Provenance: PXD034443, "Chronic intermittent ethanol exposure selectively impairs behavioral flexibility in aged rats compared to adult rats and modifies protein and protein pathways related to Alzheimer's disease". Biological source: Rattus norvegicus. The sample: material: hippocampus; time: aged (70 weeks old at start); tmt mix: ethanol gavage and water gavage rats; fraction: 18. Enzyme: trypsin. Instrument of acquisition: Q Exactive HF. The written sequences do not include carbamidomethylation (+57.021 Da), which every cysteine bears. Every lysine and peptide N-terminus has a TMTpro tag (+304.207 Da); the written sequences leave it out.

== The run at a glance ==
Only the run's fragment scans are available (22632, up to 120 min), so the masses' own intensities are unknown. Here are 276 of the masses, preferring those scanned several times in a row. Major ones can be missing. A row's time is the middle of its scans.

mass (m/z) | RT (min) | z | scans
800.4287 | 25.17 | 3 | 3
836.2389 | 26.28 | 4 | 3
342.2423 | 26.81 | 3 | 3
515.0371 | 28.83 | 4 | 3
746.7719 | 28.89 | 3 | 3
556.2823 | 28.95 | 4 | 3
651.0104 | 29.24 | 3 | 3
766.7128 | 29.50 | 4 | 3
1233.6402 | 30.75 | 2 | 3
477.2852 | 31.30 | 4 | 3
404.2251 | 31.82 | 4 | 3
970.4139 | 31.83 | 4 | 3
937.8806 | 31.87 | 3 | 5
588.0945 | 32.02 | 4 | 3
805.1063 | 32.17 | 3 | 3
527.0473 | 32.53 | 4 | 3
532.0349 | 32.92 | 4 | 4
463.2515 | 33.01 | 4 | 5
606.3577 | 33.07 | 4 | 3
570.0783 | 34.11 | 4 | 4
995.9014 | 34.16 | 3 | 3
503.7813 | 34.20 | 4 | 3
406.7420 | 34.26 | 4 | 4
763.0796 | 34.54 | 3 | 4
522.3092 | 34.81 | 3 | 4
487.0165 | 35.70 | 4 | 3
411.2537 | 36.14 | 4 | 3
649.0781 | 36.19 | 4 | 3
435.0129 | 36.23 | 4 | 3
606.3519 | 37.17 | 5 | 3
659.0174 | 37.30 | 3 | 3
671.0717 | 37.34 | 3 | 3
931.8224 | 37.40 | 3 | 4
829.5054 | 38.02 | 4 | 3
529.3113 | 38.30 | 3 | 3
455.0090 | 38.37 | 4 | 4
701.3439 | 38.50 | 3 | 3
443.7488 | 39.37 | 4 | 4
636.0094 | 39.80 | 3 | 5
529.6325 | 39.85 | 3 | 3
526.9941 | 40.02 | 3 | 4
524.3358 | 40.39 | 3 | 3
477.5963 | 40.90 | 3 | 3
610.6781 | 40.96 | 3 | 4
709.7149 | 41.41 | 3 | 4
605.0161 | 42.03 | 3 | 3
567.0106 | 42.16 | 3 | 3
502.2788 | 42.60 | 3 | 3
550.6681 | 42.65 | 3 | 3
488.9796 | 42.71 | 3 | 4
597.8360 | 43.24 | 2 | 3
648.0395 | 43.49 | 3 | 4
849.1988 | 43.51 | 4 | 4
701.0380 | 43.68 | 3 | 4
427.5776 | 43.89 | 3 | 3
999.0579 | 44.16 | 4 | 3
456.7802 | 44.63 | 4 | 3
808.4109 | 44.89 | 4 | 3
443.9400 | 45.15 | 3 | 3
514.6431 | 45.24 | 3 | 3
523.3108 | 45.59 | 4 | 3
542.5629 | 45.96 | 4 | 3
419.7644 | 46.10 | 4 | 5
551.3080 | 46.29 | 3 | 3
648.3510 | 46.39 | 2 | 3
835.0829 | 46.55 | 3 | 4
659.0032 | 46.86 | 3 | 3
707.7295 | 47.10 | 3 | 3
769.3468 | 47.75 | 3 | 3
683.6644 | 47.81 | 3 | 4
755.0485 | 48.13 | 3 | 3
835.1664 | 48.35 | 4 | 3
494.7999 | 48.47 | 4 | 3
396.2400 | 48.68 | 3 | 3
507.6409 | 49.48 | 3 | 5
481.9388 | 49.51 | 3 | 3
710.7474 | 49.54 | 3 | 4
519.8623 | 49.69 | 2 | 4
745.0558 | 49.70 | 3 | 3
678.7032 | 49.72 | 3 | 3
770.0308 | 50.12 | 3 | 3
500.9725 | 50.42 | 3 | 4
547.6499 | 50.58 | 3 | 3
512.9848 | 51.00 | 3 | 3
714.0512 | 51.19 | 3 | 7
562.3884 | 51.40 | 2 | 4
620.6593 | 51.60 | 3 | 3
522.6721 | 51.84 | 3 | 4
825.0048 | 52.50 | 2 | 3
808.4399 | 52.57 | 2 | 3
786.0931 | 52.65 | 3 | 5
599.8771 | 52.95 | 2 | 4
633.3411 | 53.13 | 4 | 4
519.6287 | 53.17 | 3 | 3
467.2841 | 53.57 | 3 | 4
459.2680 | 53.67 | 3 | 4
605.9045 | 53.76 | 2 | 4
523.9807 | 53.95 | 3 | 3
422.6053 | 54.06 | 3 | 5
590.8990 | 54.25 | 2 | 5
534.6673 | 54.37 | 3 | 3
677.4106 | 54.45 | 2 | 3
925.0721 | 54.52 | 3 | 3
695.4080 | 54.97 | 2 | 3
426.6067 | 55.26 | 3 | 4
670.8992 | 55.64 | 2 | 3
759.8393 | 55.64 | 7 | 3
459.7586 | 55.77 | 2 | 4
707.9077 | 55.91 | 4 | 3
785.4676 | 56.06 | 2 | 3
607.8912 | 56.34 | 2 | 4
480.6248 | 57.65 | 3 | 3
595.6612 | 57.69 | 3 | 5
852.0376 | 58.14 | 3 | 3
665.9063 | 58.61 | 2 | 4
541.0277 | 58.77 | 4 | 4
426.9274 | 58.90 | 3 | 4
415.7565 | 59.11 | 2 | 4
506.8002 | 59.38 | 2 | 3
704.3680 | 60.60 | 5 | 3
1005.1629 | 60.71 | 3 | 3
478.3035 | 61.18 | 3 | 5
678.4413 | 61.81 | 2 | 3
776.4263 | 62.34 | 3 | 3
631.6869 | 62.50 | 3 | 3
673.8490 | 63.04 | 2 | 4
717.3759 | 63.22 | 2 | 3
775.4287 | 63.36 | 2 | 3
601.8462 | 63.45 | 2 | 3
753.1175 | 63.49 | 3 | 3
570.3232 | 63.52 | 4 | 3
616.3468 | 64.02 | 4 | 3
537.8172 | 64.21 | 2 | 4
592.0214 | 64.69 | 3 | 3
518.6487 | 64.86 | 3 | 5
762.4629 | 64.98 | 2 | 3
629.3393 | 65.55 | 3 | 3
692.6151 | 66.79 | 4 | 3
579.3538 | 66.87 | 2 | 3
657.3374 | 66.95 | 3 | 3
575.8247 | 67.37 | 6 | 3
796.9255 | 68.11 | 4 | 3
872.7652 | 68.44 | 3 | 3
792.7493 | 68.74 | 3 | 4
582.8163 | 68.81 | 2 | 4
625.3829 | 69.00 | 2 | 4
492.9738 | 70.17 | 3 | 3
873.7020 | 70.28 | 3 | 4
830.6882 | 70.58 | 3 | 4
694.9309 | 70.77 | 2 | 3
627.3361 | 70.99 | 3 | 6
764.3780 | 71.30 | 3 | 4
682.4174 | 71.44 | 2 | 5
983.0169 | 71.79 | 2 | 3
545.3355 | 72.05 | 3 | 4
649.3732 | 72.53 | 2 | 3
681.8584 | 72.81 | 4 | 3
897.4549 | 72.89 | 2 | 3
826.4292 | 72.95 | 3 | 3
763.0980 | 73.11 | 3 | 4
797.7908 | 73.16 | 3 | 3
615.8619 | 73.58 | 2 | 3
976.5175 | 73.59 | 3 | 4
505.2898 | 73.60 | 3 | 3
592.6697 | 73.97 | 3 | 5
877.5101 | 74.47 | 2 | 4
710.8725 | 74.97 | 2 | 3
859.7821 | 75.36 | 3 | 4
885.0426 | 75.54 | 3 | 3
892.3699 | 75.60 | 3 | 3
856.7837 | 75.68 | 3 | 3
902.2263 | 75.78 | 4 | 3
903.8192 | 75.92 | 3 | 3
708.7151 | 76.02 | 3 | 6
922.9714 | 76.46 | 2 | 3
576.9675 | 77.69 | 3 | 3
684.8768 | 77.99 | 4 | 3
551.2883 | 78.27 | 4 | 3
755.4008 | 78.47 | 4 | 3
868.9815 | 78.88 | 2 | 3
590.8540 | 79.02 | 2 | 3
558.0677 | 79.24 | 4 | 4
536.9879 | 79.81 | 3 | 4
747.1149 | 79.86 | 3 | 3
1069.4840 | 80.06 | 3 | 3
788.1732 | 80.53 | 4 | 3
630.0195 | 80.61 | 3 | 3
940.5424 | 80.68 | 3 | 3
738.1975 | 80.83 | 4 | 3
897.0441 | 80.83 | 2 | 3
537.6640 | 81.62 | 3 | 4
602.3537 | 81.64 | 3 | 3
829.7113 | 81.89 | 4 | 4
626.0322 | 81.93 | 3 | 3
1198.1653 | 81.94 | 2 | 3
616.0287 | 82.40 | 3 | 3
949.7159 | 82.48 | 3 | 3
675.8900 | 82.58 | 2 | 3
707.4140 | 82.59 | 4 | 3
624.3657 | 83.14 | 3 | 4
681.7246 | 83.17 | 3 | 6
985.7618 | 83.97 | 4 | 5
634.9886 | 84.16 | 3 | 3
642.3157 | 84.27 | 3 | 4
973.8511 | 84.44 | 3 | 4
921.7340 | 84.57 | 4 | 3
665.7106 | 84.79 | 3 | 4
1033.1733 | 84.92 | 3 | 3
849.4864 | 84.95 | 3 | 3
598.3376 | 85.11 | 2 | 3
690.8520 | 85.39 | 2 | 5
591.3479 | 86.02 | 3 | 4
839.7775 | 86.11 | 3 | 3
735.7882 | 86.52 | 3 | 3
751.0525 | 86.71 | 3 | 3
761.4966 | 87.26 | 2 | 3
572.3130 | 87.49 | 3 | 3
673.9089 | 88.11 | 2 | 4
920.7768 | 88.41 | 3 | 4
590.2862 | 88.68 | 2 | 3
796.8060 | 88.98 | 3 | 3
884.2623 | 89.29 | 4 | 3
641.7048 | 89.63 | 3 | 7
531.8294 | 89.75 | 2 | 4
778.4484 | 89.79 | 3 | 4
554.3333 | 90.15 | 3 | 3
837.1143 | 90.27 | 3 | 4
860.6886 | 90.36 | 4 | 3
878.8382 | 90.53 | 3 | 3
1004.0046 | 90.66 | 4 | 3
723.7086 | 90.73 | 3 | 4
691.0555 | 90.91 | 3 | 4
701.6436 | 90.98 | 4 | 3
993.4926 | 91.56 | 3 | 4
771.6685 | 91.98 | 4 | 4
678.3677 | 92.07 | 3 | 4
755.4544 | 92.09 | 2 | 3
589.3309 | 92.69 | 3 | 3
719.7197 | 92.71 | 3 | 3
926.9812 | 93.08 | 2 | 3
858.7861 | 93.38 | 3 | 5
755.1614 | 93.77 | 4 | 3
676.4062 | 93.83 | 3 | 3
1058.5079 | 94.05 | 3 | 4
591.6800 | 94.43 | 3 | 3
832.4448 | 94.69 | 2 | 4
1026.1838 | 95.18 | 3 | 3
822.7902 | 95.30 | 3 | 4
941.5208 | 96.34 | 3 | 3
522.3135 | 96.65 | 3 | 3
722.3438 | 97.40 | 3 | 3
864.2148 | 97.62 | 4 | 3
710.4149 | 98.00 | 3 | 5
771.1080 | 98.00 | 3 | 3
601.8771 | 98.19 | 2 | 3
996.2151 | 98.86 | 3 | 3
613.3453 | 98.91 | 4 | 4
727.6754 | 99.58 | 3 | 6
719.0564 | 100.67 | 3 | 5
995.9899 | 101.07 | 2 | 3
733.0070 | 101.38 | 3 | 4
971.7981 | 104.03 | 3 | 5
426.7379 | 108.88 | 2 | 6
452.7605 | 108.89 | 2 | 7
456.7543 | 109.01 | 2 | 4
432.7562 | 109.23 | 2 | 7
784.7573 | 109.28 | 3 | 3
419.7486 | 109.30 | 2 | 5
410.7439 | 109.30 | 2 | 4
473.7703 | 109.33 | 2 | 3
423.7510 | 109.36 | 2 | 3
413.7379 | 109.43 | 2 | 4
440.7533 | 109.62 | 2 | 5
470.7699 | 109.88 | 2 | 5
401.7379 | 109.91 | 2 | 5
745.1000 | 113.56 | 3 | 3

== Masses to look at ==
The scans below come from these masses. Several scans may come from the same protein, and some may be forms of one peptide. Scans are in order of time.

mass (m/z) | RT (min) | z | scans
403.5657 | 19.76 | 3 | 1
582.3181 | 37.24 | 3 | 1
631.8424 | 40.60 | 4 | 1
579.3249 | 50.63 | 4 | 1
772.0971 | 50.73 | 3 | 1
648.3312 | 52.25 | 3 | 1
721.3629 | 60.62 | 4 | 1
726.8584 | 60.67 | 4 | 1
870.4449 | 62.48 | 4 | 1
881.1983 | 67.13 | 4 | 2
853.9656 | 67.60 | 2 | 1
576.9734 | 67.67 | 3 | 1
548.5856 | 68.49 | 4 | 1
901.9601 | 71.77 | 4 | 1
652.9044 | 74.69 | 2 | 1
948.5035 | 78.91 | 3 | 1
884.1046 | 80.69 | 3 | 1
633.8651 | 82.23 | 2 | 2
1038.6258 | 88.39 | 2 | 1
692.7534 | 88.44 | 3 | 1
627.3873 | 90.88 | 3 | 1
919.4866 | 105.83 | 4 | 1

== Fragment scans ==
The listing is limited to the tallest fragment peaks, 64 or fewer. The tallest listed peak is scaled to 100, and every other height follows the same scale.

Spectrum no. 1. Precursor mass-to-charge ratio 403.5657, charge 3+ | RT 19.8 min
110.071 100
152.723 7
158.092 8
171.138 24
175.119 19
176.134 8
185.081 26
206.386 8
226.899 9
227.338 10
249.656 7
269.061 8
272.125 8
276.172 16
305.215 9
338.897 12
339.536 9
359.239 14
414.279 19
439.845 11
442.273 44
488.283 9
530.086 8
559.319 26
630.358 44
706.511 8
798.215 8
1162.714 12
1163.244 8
Proposed peptides:
1) HHAAEALR | 0.99
Protein: Isoform 2 of Elongation factor 1-delta (Eef1d, Q68FR9-2) (or a close relative)
Assigned peaks: imm(H) = 110.071, y1-17 = 158.092, y1 = 175.119, internal AAE = 272.125, intact tag = 305.215, y3 = 359.239, a1 = 414.279, b1 = 442.273, y4 = 488.283, y5 = 559.319, y6 = 630.358

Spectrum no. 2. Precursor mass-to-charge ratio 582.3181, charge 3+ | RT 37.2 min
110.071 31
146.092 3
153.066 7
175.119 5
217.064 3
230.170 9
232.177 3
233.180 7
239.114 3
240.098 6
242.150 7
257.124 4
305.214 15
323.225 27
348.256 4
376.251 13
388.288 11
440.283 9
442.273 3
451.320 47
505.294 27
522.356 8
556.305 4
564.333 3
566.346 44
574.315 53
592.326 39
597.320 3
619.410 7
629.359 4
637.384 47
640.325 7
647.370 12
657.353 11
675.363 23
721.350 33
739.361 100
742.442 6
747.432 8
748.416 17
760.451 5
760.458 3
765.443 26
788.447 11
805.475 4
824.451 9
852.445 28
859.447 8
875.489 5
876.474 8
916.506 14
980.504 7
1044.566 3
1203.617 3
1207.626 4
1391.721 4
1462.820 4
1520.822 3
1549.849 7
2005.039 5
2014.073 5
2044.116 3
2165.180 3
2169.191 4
Proposed peptides:
1) AESM(+15.99)LQQADK | 0.99
Protein: Plastin-3 (Pls3, Q63598)
Assigned peaks: internal LQ = 242.150, internal QQ = 257.124, intact tag = 305.214, a1 = 348.256, b1 = 376.251, y1 = 451.320, b2 = 505.294, a3 = 564.333, y2 = 566.346, b3-18 = 574.315, b3 = 592.326, y3 = 637.384, b4-64 = 675.363, b4-18 = 721.350, b4 = 739.361, y4-18 = 747.432, y4-17 = 748.416, y4 = 765.443, b5-64 = 788.447, a5 = 824.451, b5 = 852.445, y5-18 = 875.489, y5-17 = 876.474, b6-64 = 916.506, b6 = 980.504, b7-64 = 1044.566

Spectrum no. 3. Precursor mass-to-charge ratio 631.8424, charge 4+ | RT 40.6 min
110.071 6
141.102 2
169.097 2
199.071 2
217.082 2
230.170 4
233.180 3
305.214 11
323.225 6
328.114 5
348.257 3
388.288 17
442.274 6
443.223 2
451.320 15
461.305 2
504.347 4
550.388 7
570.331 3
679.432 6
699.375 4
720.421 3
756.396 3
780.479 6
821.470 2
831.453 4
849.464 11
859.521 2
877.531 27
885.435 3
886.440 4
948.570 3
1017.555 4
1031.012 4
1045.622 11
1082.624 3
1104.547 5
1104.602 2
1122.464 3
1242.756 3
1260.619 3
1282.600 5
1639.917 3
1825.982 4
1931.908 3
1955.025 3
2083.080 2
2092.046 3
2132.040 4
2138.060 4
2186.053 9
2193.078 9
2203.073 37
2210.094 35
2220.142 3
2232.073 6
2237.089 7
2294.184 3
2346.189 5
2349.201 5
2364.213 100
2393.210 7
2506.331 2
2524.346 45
Proposed peptides:
1) HQEGEIFDTEKEK plus a sodium ion in place of a proton (+21.982 Da), site not determined | 0.40
Protein: Large ribosomal subunit protein eL6 (Rpl6, P21533), if the peptide is right
Assigned peaks: imm(H) = 110.071, intact tag = 305.214, b1 = 442.274, b5^2+ = 443.223, y1 = 451.320, b2 = 570.331, b3 = 699.375, b4 = 756.396, b5 = 885.435, y5 = 1242.756, b8 = 1282.600, y8 = 1639.917, y10 = 1825.982, y11 = 1955.025, y12 = 2083.080, precursor = 2524.346

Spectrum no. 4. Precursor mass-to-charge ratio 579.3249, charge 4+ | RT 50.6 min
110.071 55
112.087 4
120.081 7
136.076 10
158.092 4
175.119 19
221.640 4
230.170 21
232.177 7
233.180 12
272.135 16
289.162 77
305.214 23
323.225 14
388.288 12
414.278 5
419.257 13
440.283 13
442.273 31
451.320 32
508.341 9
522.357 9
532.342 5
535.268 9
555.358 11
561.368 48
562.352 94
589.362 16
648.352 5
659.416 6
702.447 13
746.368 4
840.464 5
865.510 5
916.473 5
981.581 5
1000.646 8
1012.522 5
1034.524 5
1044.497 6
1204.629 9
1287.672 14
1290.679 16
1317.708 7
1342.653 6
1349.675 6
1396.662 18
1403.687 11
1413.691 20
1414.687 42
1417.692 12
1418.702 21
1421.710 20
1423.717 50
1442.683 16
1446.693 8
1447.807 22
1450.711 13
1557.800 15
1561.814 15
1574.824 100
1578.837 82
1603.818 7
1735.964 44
Proposed peptides:
1) HIIQNALAHCCLAGK | 0.90
Protein: Calmodulin-regulated spectrin-associated protein 2 (Camsap2, D4AEC2)
Assigned peaks: imm(H) = 110.071, b1^2+ = 221.640, intact tag = 305.214, a1 = 414.278, b1 = 442.273, y1 = 451.320, y2 = 508.341, b2 = 555.358, y3-18 = 561.368, y3-17 = 562.352, b6 = 981.581, y6 = 1012.522

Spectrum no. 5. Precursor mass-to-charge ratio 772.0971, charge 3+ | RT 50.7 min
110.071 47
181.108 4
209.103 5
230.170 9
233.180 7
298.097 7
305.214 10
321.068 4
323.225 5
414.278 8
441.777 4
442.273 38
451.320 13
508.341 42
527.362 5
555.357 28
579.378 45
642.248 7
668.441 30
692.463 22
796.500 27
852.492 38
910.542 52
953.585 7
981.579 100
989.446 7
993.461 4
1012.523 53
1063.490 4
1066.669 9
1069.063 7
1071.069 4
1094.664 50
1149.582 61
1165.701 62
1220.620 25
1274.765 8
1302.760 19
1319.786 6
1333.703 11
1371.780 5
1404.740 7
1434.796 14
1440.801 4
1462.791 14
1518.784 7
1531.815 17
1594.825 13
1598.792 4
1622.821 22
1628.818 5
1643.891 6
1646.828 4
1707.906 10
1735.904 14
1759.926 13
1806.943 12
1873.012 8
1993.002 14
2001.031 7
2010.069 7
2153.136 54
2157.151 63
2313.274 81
Same neutral mass as scan 4, at another charge and at about the same time. Recurring here: that scan's b1, b2, b6, y1, y2 and y6.
Proposed peptides:
1) HIIQNALAHCCLAGK | 0.99
Protein: Calmodulin-regulated spectrin-associated protein 2 (Camsap2, D4AEC2)
Assigned peaks: imm(H) = 110.071, internal AH-28 = 181.108, internal AH = 209.103, internal HC = 298.097, intact tag = 305.214, internal CC = 321.068, a1 = 414.278, b1 = 442.273, y1 = 451.320, y2 = 508.341, a2 = 527.362, b2 = 555.357, y3 = 579.378, b3 = 668.441, y4 = 692.463, b4 = 796.500, y5 = 852.492, b5 = 910.542, a6 = 953.585, b6 = 981.579, y6 = 1012.523, a7 = 1066.669, b7 = 1094.664, y7 = 1149.582, b8 = 1165.701, y8 = 1220.620, a9 = 1274.765, b9 = 1302.760, y9 = 1333.703, y10 = 1404.740, a10 = 1434.796, b10 = 1462.791, y11 = 1518.784, a11 = 1594.825, b11 = 1622.821, y12 = 1646.828, a12 = 1707.906, b12 = 1735.904, y13 = 1759.926, b13 = 1806.943, y14 = 1873.012

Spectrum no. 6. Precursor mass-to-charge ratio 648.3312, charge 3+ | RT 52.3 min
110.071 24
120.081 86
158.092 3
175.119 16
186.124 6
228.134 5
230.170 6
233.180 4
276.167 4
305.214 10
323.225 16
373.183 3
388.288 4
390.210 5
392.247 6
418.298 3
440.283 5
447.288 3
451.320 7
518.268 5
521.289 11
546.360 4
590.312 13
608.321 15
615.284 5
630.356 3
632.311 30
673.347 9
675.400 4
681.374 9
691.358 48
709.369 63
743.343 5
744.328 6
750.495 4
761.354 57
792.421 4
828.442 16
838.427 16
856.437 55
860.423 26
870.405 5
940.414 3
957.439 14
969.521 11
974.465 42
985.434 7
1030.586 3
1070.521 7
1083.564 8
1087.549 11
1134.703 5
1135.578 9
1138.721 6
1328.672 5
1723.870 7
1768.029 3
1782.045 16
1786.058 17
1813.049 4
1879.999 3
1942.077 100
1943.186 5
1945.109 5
Proposed peptides:
1) SESTFLNVENQNTR | 0.99
Protein: Protocadherin-19 (Pcdh19, A0A0G2K8I5)
Assigned peaks: imm(F) = 120.081, y1-17 = 158.092, y1 = 175.119, internal LN = 228.134, y2 = 276.167, intact tag = 305.214, y3-17 = 373.183, y3 = 390.210, b1 = 392.247, y4 = 518.268, b2 = 521.289, b3-18 = 590.312, b3 = 608.321, y5-17 = 615.284, y5 = 632.311, a4 = 681.374, b4-18 = 691.358, b4 = 709.369, y6-18 = 743.343, y6-17 = 744.328, y6 = 761.354, a5 = 828.442, b5-18 = 838.427, b5 = 856.437, y7 = 860.423, y8-17 = 957.439, b6 = 969.521, y8 = 974.465, y9-17 = 1070.521, b7 = 1083.564, y9 = 1087.549

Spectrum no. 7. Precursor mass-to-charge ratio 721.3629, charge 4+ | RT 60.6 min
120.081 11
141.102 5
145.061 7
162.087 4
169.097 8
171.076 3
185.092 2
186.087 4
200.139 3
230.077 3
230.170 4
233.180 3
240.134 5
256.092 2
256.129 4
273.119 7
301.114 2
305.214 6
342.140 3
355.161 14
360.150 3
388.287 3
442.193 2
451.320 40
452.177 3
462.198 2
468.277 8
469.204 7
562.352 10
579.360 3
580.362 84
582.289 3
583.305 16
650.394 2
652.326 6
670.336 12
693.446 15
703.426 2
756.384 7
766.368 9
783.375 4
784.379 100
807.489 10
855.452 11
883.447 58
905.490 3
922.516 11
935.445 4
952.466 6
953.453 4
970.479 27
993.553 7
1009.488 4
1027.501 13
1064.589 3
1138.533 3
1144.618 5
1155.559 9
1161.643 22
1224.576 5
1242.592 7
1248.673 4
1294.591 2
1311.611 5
Proposed peptides:
1) YDSNVSGQSSFGTSPAADNIEK | 0.99
Protein: OCIA domain-containing protein 1 (Ociad1, Q5XIG4)
Assigned peaks: imm(F) = 120.081, internal PA-28 = 141.102, internal SG = 145.061, internal PA = 169.097, internal SP = 185.092, internal GQ = 186.087, internal DN = 230.077, internal PAA = 240.134, internal SPA = 256.129, internal SGQ = 273.119, internal ADN = 301.114, intact tag = 305.214, internal PAAD = 355.161, internal SGQS = 360.150, y1 = 451.320, b1 = 468.277, internal PAADN = 469.204, y2-18 = 562.352, y2 = 580.362, internal PAADNI = 582.289, b2 = 583.305, b3-18 = 652.326, b3 = 670.336, y3 = 693.446, a4 = 756.384, b4-18 = 766.368, b4 = 784.379, y4 = 807.489, a5 = 855.452, b5 = 883.447, y5-17 = 905.490, y5 = 922.516, b6-18 = 952.466, b6-17 = 953.453, b6 = 970.479, y6 = 993.553, b7-18 = 1009.488, b7 = 1027.501, y7 = 1064.589, b8-17 = 1138.533, y8-17 = 1144.618, b8 = 1155.559, y8 = 1161.643, b9-18 = 1224.576, b9 = 1242.592, y9 = 1248.673, b10-18 = 1311.611

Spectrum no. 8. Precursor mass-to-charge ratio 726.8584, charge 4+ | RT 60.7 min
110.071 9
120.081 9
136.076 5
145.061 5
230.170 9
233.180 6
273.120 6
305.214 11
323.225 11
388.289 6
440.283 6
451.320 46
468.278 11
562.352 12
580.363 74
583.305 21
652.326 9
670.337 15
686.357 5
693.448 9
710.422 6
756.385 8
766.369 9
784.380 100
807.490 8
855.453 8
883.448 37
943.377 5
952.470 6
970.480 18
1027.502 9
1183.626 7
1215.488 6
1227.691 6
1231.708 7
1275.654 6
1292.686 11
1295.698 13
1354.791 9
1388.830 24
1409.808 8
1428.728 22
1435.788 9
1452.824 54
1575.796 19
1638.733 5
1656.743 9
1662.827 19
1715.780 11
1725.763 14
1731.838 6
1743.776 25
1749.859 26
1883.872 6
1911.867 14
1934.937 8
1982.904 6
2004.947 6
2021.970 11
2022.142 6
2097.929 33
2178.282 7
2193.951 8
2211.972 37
Proposed peptides: unknown

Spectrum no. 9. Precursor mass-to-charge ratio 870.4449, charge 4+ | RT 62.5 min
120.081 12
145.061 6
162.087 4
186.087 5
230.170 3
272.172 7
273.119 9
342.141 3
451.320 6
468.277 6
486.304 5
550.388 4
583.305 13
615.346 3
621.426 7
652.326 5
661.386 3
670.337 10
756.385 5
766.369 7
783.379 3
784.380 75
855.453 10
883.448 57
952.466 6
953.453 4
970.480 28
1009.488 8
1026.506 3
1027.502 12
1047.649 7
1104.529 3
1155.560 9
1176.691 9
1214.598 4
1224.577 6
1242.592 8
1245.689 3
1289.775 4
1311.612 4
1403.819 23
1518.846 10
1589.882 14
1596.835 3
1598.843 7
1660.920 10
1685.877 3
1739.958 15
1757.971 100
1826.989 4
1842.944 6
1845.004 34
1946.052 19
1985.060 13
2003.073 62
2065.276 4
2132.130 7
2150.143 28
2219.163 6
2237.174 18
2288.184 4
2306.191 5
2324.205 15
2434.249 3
Relative to scan 7, this peptide measures about 596.33 Da heavier. The peaks in common include scan 7's b2, b3, b4, b5, b6, b7, b8 and b9. Moved by the same mass: that scan's y1 to 1047.649 (y6 here), y2 to 1176.691 (y7 here), y3 to 1289.775 (y8 here), y4 to 1403.819 (y9 here), y5 to 1518.846 (y10 here).
Proposed peptides:
1) YDSNVSGQSSFGTSPAADNIEKETLPR | 0.99
Protein: OCIA domain-containing protein 1 (Ociad1, Q5XIG4)
Assigned peaks: imm(F) = 120.081, internal SG = 145.061, internal GQ = 186.087, y2 = 272.172, internal SGQ = 273.119, b1 = 468.277, y4 = 486.304, b2 = 583.305, y5 = 615.346, b3-18 = 652.326, b3 = 670.337, a4 = 756.385, b4-18 = 766.369, b4 = 784.380, a5 = 855.453, b5 = 883.448, b6-18 = 952.466, b6-17 = 953.453, b6 = 970.480, b7-18 = 1009.488, b7 = 1027.502, y6 = 1047.649, b8 = 1155.560, y7 = 1176.691, a9 = 1214.598, b9-18 = 1224.577, b9 = 1242.592, y8 = 1289.775, b10-18 = 1311.612, y9 = 1403.819, y10 = 1518.846, y11 = 1589.882, y12 = 1660.920, y13-18 = 1739.958, y13 = 1757.971, y14-18 = 1826.989, y14 = 1845.004, y15 = 1946.052, y16-18 = 1985.060, y16 = 2003.073, y17-18 = 2132.130, y17 = 2150.143, y18-18 = 2219.163, y18 = 2237.174, y19-18 = 2306.191, y19 = 2324.205, y20-18 = 2434.249

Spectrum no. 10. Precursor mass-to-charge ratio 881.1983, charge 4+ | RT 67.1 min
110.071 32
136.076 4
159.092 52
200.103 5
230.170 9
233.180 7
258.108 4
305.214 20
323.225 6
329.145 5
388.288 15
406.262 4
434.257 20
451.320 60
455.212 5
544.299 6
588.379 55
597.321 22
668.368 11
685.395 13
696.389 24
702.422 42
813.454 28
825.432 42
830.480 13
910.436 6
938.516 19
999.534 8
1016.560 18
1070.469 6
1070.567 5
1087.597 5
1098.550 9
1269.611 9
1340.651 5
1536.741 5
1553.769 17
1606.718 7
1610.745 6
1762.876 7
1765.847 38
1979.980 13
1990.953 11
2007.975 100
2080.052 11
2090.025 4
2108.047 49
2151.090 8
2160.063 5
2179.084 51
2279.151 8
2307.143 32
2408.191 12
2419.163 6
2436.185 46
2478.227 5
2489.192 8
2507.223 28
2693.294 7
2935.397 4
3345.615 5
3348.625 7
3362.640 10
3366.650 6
Proposed peptides:
1) EYVELCNGAGRPDLEVAQEAWQNHK | 0.99
Protein: Ubiquitin carboxyl-terminal hydrolase 11 (Usp11, Q5D006)
Assigned peaks: imm(H) = 110.071, imm(Y) = 136.076, imm(W) = 159.092, internal AQ = 200.103, internal QE = 258.108, intact tag = 305.214, internal AQE = 329.145, a1 = 406.262, b1 = 434.257, y1 = 451.320, internal PDLE = 455.212, y6^2+ = 544.299, y2 = 588.379, b2 = 597.321, y3-17 = 685.395, b3 = 696.389, y3 = 702.422, y4-17 = 813.454, b4 = 825.432, y4 = 830.480, b5 = 938.516, y5-17 = 999.534, y5 = 1016.560, y6-17 = 1070.567, y6 = 1087.597, b6 = 1098.550, b8 = 1269.611, b9 = 1340.651, b11-17 = 1536.741, b11 = 1553.769, b13 = 1765.847, a15 = 1979.980, b15-17 = 1990.953, b15 = 2007.975, b16-17 = 2090.025, b17-18 = 2160.063, b20-17 = 2489.192

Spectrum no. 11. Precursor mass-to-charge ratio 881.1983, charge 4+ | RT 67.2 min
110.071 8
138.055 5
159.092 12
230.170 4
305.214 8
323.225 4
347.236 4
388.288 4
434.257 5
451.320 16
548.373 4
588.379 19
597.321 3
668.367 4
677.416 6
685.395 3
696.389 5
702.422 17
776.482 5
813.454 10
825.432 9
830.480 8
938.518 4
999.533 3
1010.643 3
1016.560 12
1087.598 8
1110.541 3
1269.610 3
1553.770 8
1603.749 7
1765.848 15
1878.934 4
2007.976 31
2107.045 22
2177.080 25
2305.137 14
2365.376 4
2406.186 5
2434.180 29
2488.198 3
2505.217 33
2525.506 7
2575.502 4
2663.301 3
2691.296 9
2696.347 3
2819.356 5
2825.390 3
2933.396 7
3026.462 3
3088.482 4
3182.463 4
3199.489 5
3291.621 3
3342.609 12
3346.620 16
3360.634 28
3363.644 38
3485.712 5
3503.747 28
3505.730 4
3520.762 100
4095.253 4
Same precursor as scan 10 and at about the same time. Shared peaks include scan 10's b13, b15, y1, y2, y3, y4, y5 and y6.
Proposed peptides:
1) EYVELCNGAGRPDLEVAQEAWQNHK | 0.99
Protein: Ubiquitin carboxyl-terminal hydrolase 11 (Usp11, Q5D006)
Assigned peaks: imm(H) = 110.071, imm(W) = 159.092, intact tag = 305.214, b1 = 434.257, y1 = 451.320, y2 = 588.379, b2 = 597.321, y3-17 = 685.395, b3 = 696.389, y3 = 702.422, y4-17 = 813.454, b4 = 825.432, y4 = 830.480, b5 = 938.518, y5-17 = 999.533, y5 = 1016.560, y6 = 1087.598, b8 = 1269.610, b11 = 1553.770, b13 = 1765.848, b14 = 1878.934, b15 = 2007.976, b16 = 2107.045, b20-18 = 2488.198

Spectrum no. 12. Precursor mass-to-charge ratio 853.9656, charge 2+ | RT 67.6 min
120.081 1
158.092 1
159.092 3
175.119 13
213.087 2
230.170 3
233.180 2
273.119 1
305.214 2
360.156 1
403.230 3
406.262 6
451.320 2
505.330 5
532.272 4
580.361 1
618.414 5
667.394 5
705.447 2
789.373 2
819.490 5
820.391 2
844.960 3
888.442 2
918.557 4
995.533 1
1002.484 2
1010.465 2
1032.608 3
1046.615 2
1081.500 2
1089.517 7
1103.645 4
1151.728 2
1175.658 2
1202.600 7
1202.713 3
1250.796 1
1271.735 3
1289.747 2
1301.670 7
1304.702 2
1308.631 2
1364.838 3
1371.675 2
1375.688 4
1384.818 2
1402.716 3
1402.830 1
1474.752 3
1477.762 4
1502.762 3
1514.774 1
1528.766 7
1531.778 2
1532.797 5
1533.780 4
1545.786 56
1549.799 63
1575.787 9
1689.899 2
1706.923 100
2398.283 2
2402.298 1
Proposed peptides:
1) TVLSNVQEELDR | 0.99
Protein: Cytoplasmic dynein 1 light intermediate chain 2 (Dync1li2, Q62698)
Assigned peaks: y1-17 = 158.092, y1 = 175.119, y2-17 = 273.119, intact tag = 305.214, y3 = 403.230, b1 = 406.262, b2 = 505.330, y4 = 532.272, b3 = 618.414, b4 = 705.447, y6 = 789.373, b5 = 819.490, precursor-18^2+ = 844.960, y7 = 888.442, b6 = 918.557, y8 = 1002.484, b7 = 1046.615, y9 = 1089.517, b8 = 1175.658, y10 = 1202.600, y11 = 1301.670, b9 = 1304.702, precursor = 1706.923

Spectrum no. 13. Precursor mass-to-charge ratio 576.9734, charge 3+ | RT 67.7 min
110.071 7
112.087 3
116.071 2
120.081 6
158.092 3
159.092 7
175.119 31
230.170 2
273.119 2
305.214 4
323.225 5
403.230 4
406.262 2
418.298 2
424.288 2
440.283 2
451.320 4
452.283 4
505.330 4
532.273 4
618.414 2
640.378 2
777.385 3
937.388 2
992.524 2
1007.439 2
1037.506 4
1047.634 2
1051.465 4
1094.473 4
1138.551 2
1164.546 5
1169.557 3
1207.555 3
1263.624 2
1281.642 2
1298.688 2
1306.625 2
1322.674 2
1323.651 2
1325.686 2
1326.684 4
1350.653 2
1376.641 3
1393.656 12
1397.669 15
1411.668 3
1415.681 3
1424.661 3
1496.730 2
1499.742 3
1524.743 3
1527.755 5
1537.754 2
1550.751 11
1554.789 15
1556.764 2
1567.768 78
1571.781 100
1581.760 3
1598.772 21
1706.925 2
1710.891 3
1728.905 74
Against scan 12, this peptide measures about 21.98 Da heavier. The peaks in common include that scan's b1, b2, b3, y1, y3 and y4. Shifted by that mass: scan 12's b9 to 1326.684, y11 to 1323.651.
Proposed peptides:
1) TVLSNVQEELDR with a sodium ion in place of a proton (+21.982 Da) (unlocalised) | 0.90
Protein: Cytoplasmic dynein 1 light intermediate chain 2 (Dync1li2, Q62698)
Assigned peaks: imm(R-17) = 112.087, y1-17 = 158.092, y1 = 175.119, y2-17 = 273.119, intact tag = 305.214, y3 = 403.230, b1 = 406.262, b2 = 505.330, y4 = 532.273, b3 = 618.414, y8-17 = 1007.439, y9-17 = 1094.473, y10-17 = 1207.555, a9 = 1298.688, y11-17 = 1306.625, y11 = 1323.651, b9 = 1326.684, b11 = 1554.789, precursor = 1728.905

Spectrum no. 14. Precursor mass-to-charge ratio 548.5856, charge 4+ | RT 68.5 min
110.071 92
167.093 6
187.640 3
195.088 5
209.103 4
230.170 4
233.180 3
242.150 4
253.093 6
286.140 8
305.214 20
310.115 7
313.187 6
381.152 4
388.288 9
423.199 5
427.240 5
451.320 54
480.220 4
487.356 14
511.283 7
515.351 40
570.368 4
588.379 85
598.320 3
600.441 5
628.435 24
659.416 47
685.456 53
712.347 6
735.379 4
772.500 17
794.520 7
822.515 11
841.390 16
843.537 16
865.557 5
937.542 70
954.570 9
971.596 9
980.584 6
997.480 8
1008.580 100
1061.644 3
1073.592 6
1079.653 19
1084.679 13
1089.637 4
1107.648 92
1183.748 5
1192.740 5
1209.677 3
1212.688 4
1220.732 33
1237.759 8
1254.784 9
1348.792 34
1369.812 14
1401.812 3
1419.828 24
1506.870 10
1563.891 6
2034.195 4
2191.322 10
Proposed peptides:
1) PLLGHDAVIQALAHK | 0.99
Protein: Calmodulin-regulated spectrin-associated protein 2 (Camsap2, D4AEC2)
Assigned peaks: imm(H) = 110.071, internal GH-28 = 167.093, internal GH = 195.088, internal AH = 209.103, internal IQ = 242.150, internal HD = 253.093, internal DAV = 286.140, intact tag = 305.214, internal GHD = 310.115, internal IQA = 313.187, internal GHDA = 381.152, internal LGHD = 423.199, y1 = 451.320, a2 = 487.356, b2 = 515.351, y2-18 = 570.368, y2 = 588.379, a3 = 600.441, b3 = 628.435, y3 = 659.416, b4 = 685.456, y4 = 772.500, a5 = 794.520, b5 = 822.515, y5 = 843.537, b6 = 937.542, y6-17 = 954.570, y6 = 971.596, a7 = 980.584, b7 = 1008.580, a8 = 1079.653, y7 = 1084.679, b8-18 = 1089.637, b8 = 1107.648, y8 = 1183.748, a9 = 1192.740, b9 = 1220.732, y9-17 = 1237.759, y9 = 1254.784, b10 = 1348.792, y10 = 1369.812, b11-18 = 1401.812, b11 = 1419.828, y11 = 1506.870, y12 = 1563.891, precursor = 2191.322

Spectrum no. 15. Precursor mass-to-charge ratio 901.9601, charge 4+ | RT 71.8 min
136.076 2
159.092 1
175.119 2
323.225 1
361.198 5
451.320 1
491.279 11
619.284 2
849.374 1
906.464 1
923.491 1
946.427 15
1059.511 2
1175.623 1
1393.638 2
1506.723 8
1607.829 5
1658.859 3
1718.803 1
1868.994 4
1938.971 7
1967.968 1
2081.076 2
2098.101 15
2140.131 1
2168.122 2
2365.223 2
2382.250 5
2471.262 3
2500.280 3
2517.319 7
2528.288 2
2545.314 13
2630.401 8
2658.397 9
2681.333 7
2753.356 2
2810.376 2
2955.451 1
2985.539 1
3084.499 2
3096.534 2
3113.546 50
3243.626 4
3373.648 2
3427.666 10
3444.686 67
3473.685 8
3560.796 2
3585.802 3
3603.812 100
Proposed peptides:
1) ADFREPNAQVSRPIPDIGGGYIPTEEEWR at M+1 | 0.90
Protein: OCIA domain-containing protein 1 (Ociad1, Q5XIG4)
Assigned peaks: imm(Y) = 136.076, imm(W) = 159.092, y1 = 175.119, y2 = 361.198, b2 = 491.279, y4 = 619.284, y6 = 849.374, b5-17 = 906.464, b5 = 923.491, y7 = 946.427, y8 = 1059.511, y12 = 1393.638, y13 = 1506.723, b12-17 = 1658.859, y15 = 1718.803, b14-17 = 1868.994, b16-17 = 2081.076, b16 = 2098.101, b20-17 = 2365.223, b20 = 2382.250, a21 = 2517.319, b21-17 = 2528.288, b21 = 2545.314, a22 = 2630.401, b22 = 2658.397, y24 = 2681.333, y25 = 2810.376, b25 = 2985.539, y27 = 3113.546, b27 = 3243.626, precursor = 3603.812

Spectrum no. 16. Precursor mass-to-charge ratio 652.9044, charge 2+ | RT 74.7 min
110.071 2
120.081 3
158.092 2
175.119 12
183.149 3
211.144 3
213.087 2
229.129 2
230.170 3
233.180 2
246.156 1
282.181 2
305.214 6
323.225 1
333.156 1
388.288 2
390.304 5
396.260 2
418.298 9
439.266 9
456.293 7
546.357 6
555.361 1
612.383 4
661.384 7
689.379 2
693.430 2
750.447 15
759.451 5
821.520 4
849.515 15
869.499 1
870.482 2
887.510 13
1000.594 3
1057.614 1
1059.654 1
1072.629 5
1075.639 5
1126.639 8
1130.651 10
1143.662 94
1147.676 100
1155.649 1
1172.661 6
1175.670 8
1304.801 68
Proposed peptides:
1) IQFGVPLAR | 0.99
Protein: Glutaryl-CoA dehydrogenase, mitochondrial (Gcdh, A6IY64)
Assigned peaks: imm(F) = 120.081, y1-17 = 158.092, y1 = 175.119, y2-17 = 229.129, y2 = 246.156, internal PLA = 282.181, intact tag = 305.214, internal QFG = 333.156, a1 = 390.304, b1 = 418.298, y4-17 = 439.266, y4 = 456.293, b2 = 546.357, y5 = 555.361, y6 = 612.383, b3 = 693.430, b4 = 750.447, y7 = 759.451, a5 = 821.520, b5 = 849.515, y8-17 = 870.482, y8 = 887.510, b7 = 1059.654, precursor = 1304.801

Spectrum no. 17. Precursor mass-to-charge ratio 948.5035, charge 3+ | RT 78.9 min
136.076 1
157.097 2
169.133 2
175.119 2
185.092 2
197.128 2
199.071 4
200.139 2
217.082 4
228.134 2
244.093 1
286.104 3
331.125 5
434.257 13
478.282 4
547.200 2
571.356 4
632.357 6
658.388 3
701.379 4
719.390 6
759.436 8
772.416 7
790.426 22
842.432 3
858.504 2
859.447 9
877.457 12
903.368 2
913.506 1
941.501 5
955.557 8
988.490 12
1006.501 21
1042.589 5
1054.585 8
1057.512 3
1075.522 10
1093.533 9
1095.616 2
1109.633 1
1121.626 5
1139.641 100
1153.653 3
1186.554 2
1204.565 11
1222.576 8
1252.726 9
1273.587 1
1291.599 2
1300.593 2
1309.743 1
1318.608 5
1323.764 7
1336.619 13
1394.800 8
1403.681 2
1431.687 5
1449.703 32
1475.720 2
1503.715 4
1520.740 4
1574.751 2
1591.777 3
Proposed peptides:
1) EPTSASESENIAAIPSPVTSPVLSR | 0.99
Protein: DDHD domain containing 1 (Ddhd1, A0A8I5ZSB2)
Assigned peaks: internal PS-28 = 157.097, internal PV-28 = 169.133, y1 = 175.119, internal PS = 185.092, internal PV = 197.128, internal SE-18 = 199.071, internal NI-28 = 200.139, internal SE = 217.082, internal NI = 228.134, internal EN = 244.093, internal SEN = 331.125, b1 = 434.257, y9^2+ = 478.282, y5 = 571.356, b3 = 632.357, y6 = 658.388, b4-18 = 701.379, b4 = 719.390, y7 = 759.436, b5-18 = 772.416, b5 = 790.426, y8 = 858.504, b6-18 = 859.447, b6 = 877.457, y9 = 955.557, b7-18 = 988.490, b7 = 1006.501, y10 = 1042.589, b8-18 = 1075.522, b8 = 1093.533, y11-18 = 1121.626, y11 = 1139.641, b9-18 = 1204.565, b9 = 1222.576, y12 = 1252.726, b10-18 = 1318.608, y13 = 1323.764, b10 = 1336.619, y14 = 1394.800, b11-18 = 1431.687, b11 = 1449.703, b12-17 = 1503.715, b12 = 1520.740, b13-17 = 1574.751, b13 = 1591.777

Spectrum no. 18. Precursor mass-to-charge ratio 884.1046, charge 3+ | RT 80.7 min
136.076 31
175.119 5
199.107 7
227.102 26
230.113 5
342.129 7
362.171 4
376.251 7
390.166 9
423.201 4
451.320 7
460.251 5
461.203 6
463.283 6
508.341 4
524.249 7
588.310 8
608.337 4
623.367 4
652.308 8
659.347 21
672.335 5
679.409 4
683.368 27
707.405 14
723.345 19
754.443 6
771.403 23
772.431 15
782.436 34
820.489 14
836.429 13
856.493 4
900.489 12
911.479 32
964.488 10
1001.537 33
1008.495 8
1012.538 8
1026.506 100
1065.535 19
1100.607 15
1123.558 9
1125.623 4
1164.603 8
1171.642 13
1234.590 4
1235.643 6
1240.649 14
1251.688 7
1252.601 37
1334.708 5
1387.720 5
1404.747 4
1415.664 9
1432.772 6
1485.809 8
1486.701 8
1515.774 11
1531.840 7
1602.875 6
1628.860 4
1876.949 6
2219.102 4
Proposed peptides:
1) ASYGVEDPEYAVTQLAQTTM(+15.99)R | 0.99
Protein: Stomatin-like protein 2, mitochondrial (Stoml2, Q4FZT0)
Assigned peaks: imm(Y) = 136.076, y1 = 175.119, internal PE-28 = 199.107, internal PE = 227.102, internal TQ = 230.113, internal EDP = 342.129, b1 = 376.251, internal PEY = 390.166, y3 = 423.201, y4-64 = 460.251, internal PEYA = 461.203, b2 = 463.283, y4 = 524.249, y5-64 = 588.310, b3-18 = 608.337, y5 = 652.308, y6-64 = 659.347, b4 = 683.368, y6 = 723.345, a5 = 754.443, y7-64 = 772.431, b5 = 782.436, y7 = 836.429, y8-64 = 900.489, b6 = 911.479, y8 = 964.488, y9-64 = 1001.537, b7-18 = 1008.495, b7 = 1026.506, y9 = 1065.535, y10-64 = 1100.607, b8 = 1123.558, y10 = 1164.603, y11-64 = 1171.642, b9-18 = 1234.590, y11 = 1235.643, b9 = 1252.601, y12-64 = 1334.708, b10 = 1415.664, b11 = 1486.701

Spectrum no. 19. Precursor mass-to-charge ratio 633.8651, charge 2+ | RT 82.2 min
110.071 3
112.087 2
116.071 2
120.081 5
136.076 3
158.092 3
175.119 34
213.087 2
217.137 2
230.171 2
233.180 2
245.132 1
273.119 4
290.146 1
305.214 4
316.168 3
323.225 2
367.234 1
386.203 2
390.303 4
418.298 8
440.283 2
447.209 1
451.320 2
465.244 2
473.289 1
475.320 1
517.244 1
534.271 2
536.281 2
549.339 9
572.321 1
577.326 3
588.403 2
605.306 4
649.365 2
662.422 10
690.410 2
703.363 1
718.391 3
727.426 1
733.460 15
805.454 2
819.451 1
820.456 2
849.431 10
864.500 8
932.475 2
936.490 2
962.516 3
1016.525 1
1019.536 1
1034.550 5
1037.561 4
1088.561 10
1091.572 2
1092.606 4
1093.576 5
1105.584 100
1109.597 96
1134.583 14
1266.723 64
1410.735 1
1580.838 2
Proposed peptides:
1) IMIAMLDR | 0.99
Protein: Grancalcin (Gca, D3ZYI0)
Assigned peaks: imm(R-17) = 112.087, y1-17 = 158.092, y1 = 175.119, y2-17 = 273.119, y2 = 290.146, intact tag = 305.214, internal MIA = 316.168, y3-17 = 386.203, a1 = 390.303, b1 = 418.298, internal MIAM = 447.209, y4-17 = 517.244, y4 = 534.271, b2 = 549.339, y5 = 605.306, b3 = 662.422, y6 = 718.391, b4 = 733.460, y7 = 849.431, b5 = 864.500, b7 = 1092.606, precursor = 1266.723

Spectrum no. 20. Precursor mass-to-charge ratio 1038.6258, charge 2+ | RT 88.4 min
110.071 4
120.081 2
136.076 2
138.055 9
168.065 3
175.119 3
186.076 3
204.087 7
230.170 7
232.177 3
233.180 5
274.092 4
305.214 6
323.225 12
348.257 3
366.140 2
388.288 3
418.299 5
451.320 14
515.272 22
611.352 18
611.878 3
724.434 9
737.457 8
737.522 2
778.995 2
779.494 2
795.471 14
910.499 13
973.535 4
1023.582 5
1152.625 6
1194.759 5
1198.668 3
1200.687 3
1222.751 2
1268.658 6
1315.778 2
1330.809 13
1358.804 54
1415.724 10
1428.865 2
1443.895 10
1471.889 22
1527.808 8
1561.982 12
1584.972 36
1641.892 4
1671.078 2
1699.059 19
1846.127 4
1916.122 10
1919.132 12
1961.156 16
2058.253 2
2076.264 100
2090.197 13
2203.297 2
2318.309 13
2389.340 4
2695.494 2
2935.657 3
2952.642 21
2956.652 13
Proposed peptides:
1) KLEQLLLDGPWR | 0.90
Protein: Serine/threonine-protein kinase MRCK beta (Cdc42bpb, Q7TT49)
Assigned peaks: y1 = 175.119, intact tag = 305.214, y4 = 515.272, b1 = 737.522, b8 = 1561.982, b10-17 = 1699.059

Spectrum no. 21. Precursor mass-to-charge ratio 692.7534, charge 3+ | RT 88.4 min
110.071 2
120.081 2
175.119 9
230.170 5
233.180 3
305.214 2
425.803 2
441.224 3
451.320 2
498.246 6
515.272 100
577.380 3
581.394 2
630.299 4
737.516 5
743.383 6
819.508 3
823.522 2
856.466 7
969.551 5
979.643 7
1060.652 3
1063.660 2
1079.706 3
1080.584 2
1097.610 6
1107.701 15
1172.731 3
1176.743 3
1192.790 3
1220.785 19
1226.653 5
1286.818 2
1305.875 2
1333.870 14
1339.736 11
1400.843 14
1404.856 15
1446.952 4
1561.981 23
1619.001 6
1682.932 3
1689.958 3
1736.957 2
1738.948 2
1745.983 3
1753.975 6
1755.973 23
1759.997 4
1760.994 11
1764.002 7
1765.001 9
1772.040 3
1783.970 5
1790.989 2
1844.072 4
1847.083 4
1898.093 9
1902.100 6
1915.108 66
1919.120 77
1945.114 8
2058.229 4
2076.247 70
The same neutral mass as scan 20, at another charge and at about the same time. Shared peaks include scan 20's b1, b8, y1 and y4.
Proposed peptides:
1) KLEQLLLDGPWR | 0.99
Protein: Serine/threonine-protein kinase MRCK beta (Cdc42bpb, Q7TT49)
Assigned peaks: y1 = 175.119, intact tag = 305.214, b2^2+ = 425.803, y3-17 = 441.224, y4-17 = 498.246, y4 = 515.272, y5 = 630.299, b1 = 737.516, y6 = 743.383, y7 = 856.466, y8 = 969.551, b3 = 979.643, a4 = 1079.706, y9-17 = 1080.584, y9 = 1097.610, b4 = 1107.701, a5 = 1192.790, b5 = 1220.785, y10 = 1226.653, a6 = 1305.875, b6 = 1333.870, y11 = 1339.736, b7 = 1446.952, b8 = 1561.981, b9 = 1619.001, precursor = 2076.247

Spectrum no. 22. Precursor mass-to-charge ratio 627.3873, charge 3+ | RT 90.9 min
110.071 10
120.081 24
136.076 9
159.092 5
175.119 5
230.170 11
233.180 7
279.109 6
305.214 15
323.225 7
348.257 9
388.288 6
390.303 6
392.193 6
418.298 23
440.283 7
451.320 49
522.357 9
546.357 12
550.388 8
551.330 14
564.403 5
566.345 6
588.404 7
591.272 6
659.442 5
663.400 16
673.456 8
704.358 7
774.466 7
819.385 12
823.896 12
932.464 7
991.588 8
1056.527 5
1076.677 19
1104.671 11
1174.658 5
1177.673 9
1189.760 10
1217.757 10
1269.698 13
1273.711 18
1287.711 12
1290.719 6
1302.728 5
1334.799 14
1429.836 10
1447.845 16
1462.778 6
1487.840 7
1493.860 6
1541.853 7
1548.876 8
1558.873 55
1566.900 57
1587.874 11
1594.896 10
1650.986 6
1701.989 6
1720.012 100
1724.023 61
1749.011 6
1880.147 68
Proposed peptides: unknown

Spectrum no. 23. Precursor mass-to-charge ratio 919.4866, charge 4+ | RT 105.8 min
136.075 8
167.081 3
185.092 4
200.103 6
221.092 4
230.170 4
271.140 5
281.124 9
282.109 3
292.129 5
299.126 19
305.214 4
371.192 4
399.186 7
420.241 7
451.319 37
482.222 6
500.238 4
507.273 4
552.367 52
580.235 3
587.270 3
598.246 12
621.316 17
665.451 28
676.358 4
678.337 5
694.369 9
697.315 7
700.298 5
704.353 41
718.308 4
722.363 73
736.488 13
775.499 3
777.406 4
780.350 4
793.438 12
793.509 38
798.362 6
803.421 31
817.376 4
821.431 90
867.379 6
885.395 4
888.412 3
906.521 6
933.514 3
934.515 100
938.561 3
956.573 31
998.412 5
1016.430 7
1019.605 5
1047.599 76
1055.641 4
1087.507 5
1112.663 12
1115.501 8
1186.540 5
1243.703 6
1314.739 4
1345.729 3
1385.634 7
Proposed peptides:
1) DSNTVLLPSNPSDVTSMVAQAMGVYGALTK | 0.99
Protein: Stomatin-like protein 2, mitochondrial (Stoml2, Q4FZT0)
Assigned peaks: imm(Y) = 136.075, internal PS-18 = 167.081, internal PS = 185.092, internal AQ = 200.103, internal YG = 221.092, internal AQA = 271.140, internal YGA = 292.129, intact tag = 305.214, internal PSDV = 399.186, b1 = 420.241, y1 = 451.319, internal PSDVT = 500.238, b2 = 507.273, y2 = 552.367, internal PSDVTS = 587.270, internal PSNPSD = 598.246, b3 = 621.316, y3 = 665.451, a4 = 694.369, b4-18 = 704.353, b4 = 722.363, y4 = 736.488, y5-18 = 775.499, a5 = 793.438, y5 = 793.509, b5-18 = 803.421, b5 = 821.431, a6 = 906.521, b6 = 934.515, y6-18 = 938.561, y6 = 956.573, a7 = 1019.605, b7 = 1047.599, y7 = 1055.641, y8 = 1112.663, y9 = 1243.703, y10 = 1314.739, b10 = 1345.729

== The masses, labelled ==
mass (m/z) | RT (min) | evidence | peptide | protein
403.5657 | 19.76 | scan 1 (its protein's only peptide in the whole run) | HHAAEALR | Eef1d (or a close relative) (rests on one peptide)
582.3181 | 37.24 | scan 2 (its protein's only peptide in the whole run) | AESM(+15.99)LQQADK | Pls3 (rests on one peptide)
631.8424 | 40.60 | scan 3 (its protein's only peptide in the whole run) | HQEGEIFDTEKEK with a sodium ion in place of a proton (+21.982 Da) (unlocalised) (only a guess) | Rpl6, if the peptide is right (rests on one peptide)
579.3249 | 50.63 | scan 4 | HIIQNALAHCCLAGK | Camsap2
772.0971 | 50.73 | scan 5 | HIIQNALAHCCLAGK | Camsap2
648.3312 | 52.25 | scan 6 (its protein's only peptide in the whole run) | SESTFLNVENQNTR | Pcdh19 (rests on one peptide)
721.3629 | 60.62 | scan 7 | YDSNVSGQSSFGTSPAADNIEK | Ociad1
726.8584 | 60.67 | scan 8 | no label | -
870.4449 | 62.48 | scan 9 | YDSNVSGQSSFGTSPAADNIEKETLPR | Ociad1
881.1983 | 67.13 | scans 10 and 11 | EYVELCNGAGRPDLEVAQEAWQNHK | Usp11
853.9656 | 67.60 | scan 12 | TVLSNVQEELDR | Dync1li2
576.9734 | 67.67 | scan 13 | TVLSNVQEELDR with a sodium ion in place of a proton (+21.982 Da) (unlocalised) | Dync1li2
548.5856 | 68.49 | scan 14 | PLLGHDAVIQALAHK | Camsap2
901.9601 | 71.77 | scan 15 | ADFREPNAQVSRPIPDIGGGYIPTEEEWR at M+1 | Ociad1
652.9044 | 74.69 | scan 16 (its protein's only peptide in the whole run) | IQFGVPLAR | Gcdh (rests on one peptide)
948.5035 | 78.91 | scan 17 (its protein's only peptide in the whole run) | EPTSASESENIAAIPSPVTSPVLSR | Ddhd1 (rests on one peptide)
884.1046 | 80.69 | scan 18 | ASYGVEDPEYAVTQLAQTTM(+15.99)R | Stoml2
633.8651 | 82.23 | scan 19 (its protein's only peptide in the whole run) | IMIAMLDR | Gca (rests on one peptide)
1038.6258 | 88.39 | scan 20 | KLEQLLLDGPWR | Cdc42bpb
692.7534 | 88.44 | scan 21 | KLEQLLLDGPWR | Cdc42bpb
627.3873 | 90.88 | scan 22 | no label | -
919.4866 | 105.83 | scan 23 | DSNTVLLPSNPSDVTSMVAQAMGVYGALTK | Stoml2

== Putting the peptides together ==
- Scans 4, 5 and 14: 2 peptides of Calmodulin-regulated spectrin-associated protein 2 (Camsap2, D4AEC2). These scans cover residues 96-110 and 1344-1358 of its 1470 residues.
- Scans 7, 9 and 15: 3 peptides of OCIA domain-containing protein 1 (Ociad1, Q5XIG4). These scans cover residues 5-33 and 134-160 of its 247 residues.
- Scans 18 and 23: 2 peptides of Stomatin-like protein 2, mitochondrial (Stoml2, Q4FZT0). These scans cover residues 115-135 and 292-321 of its 353 residues.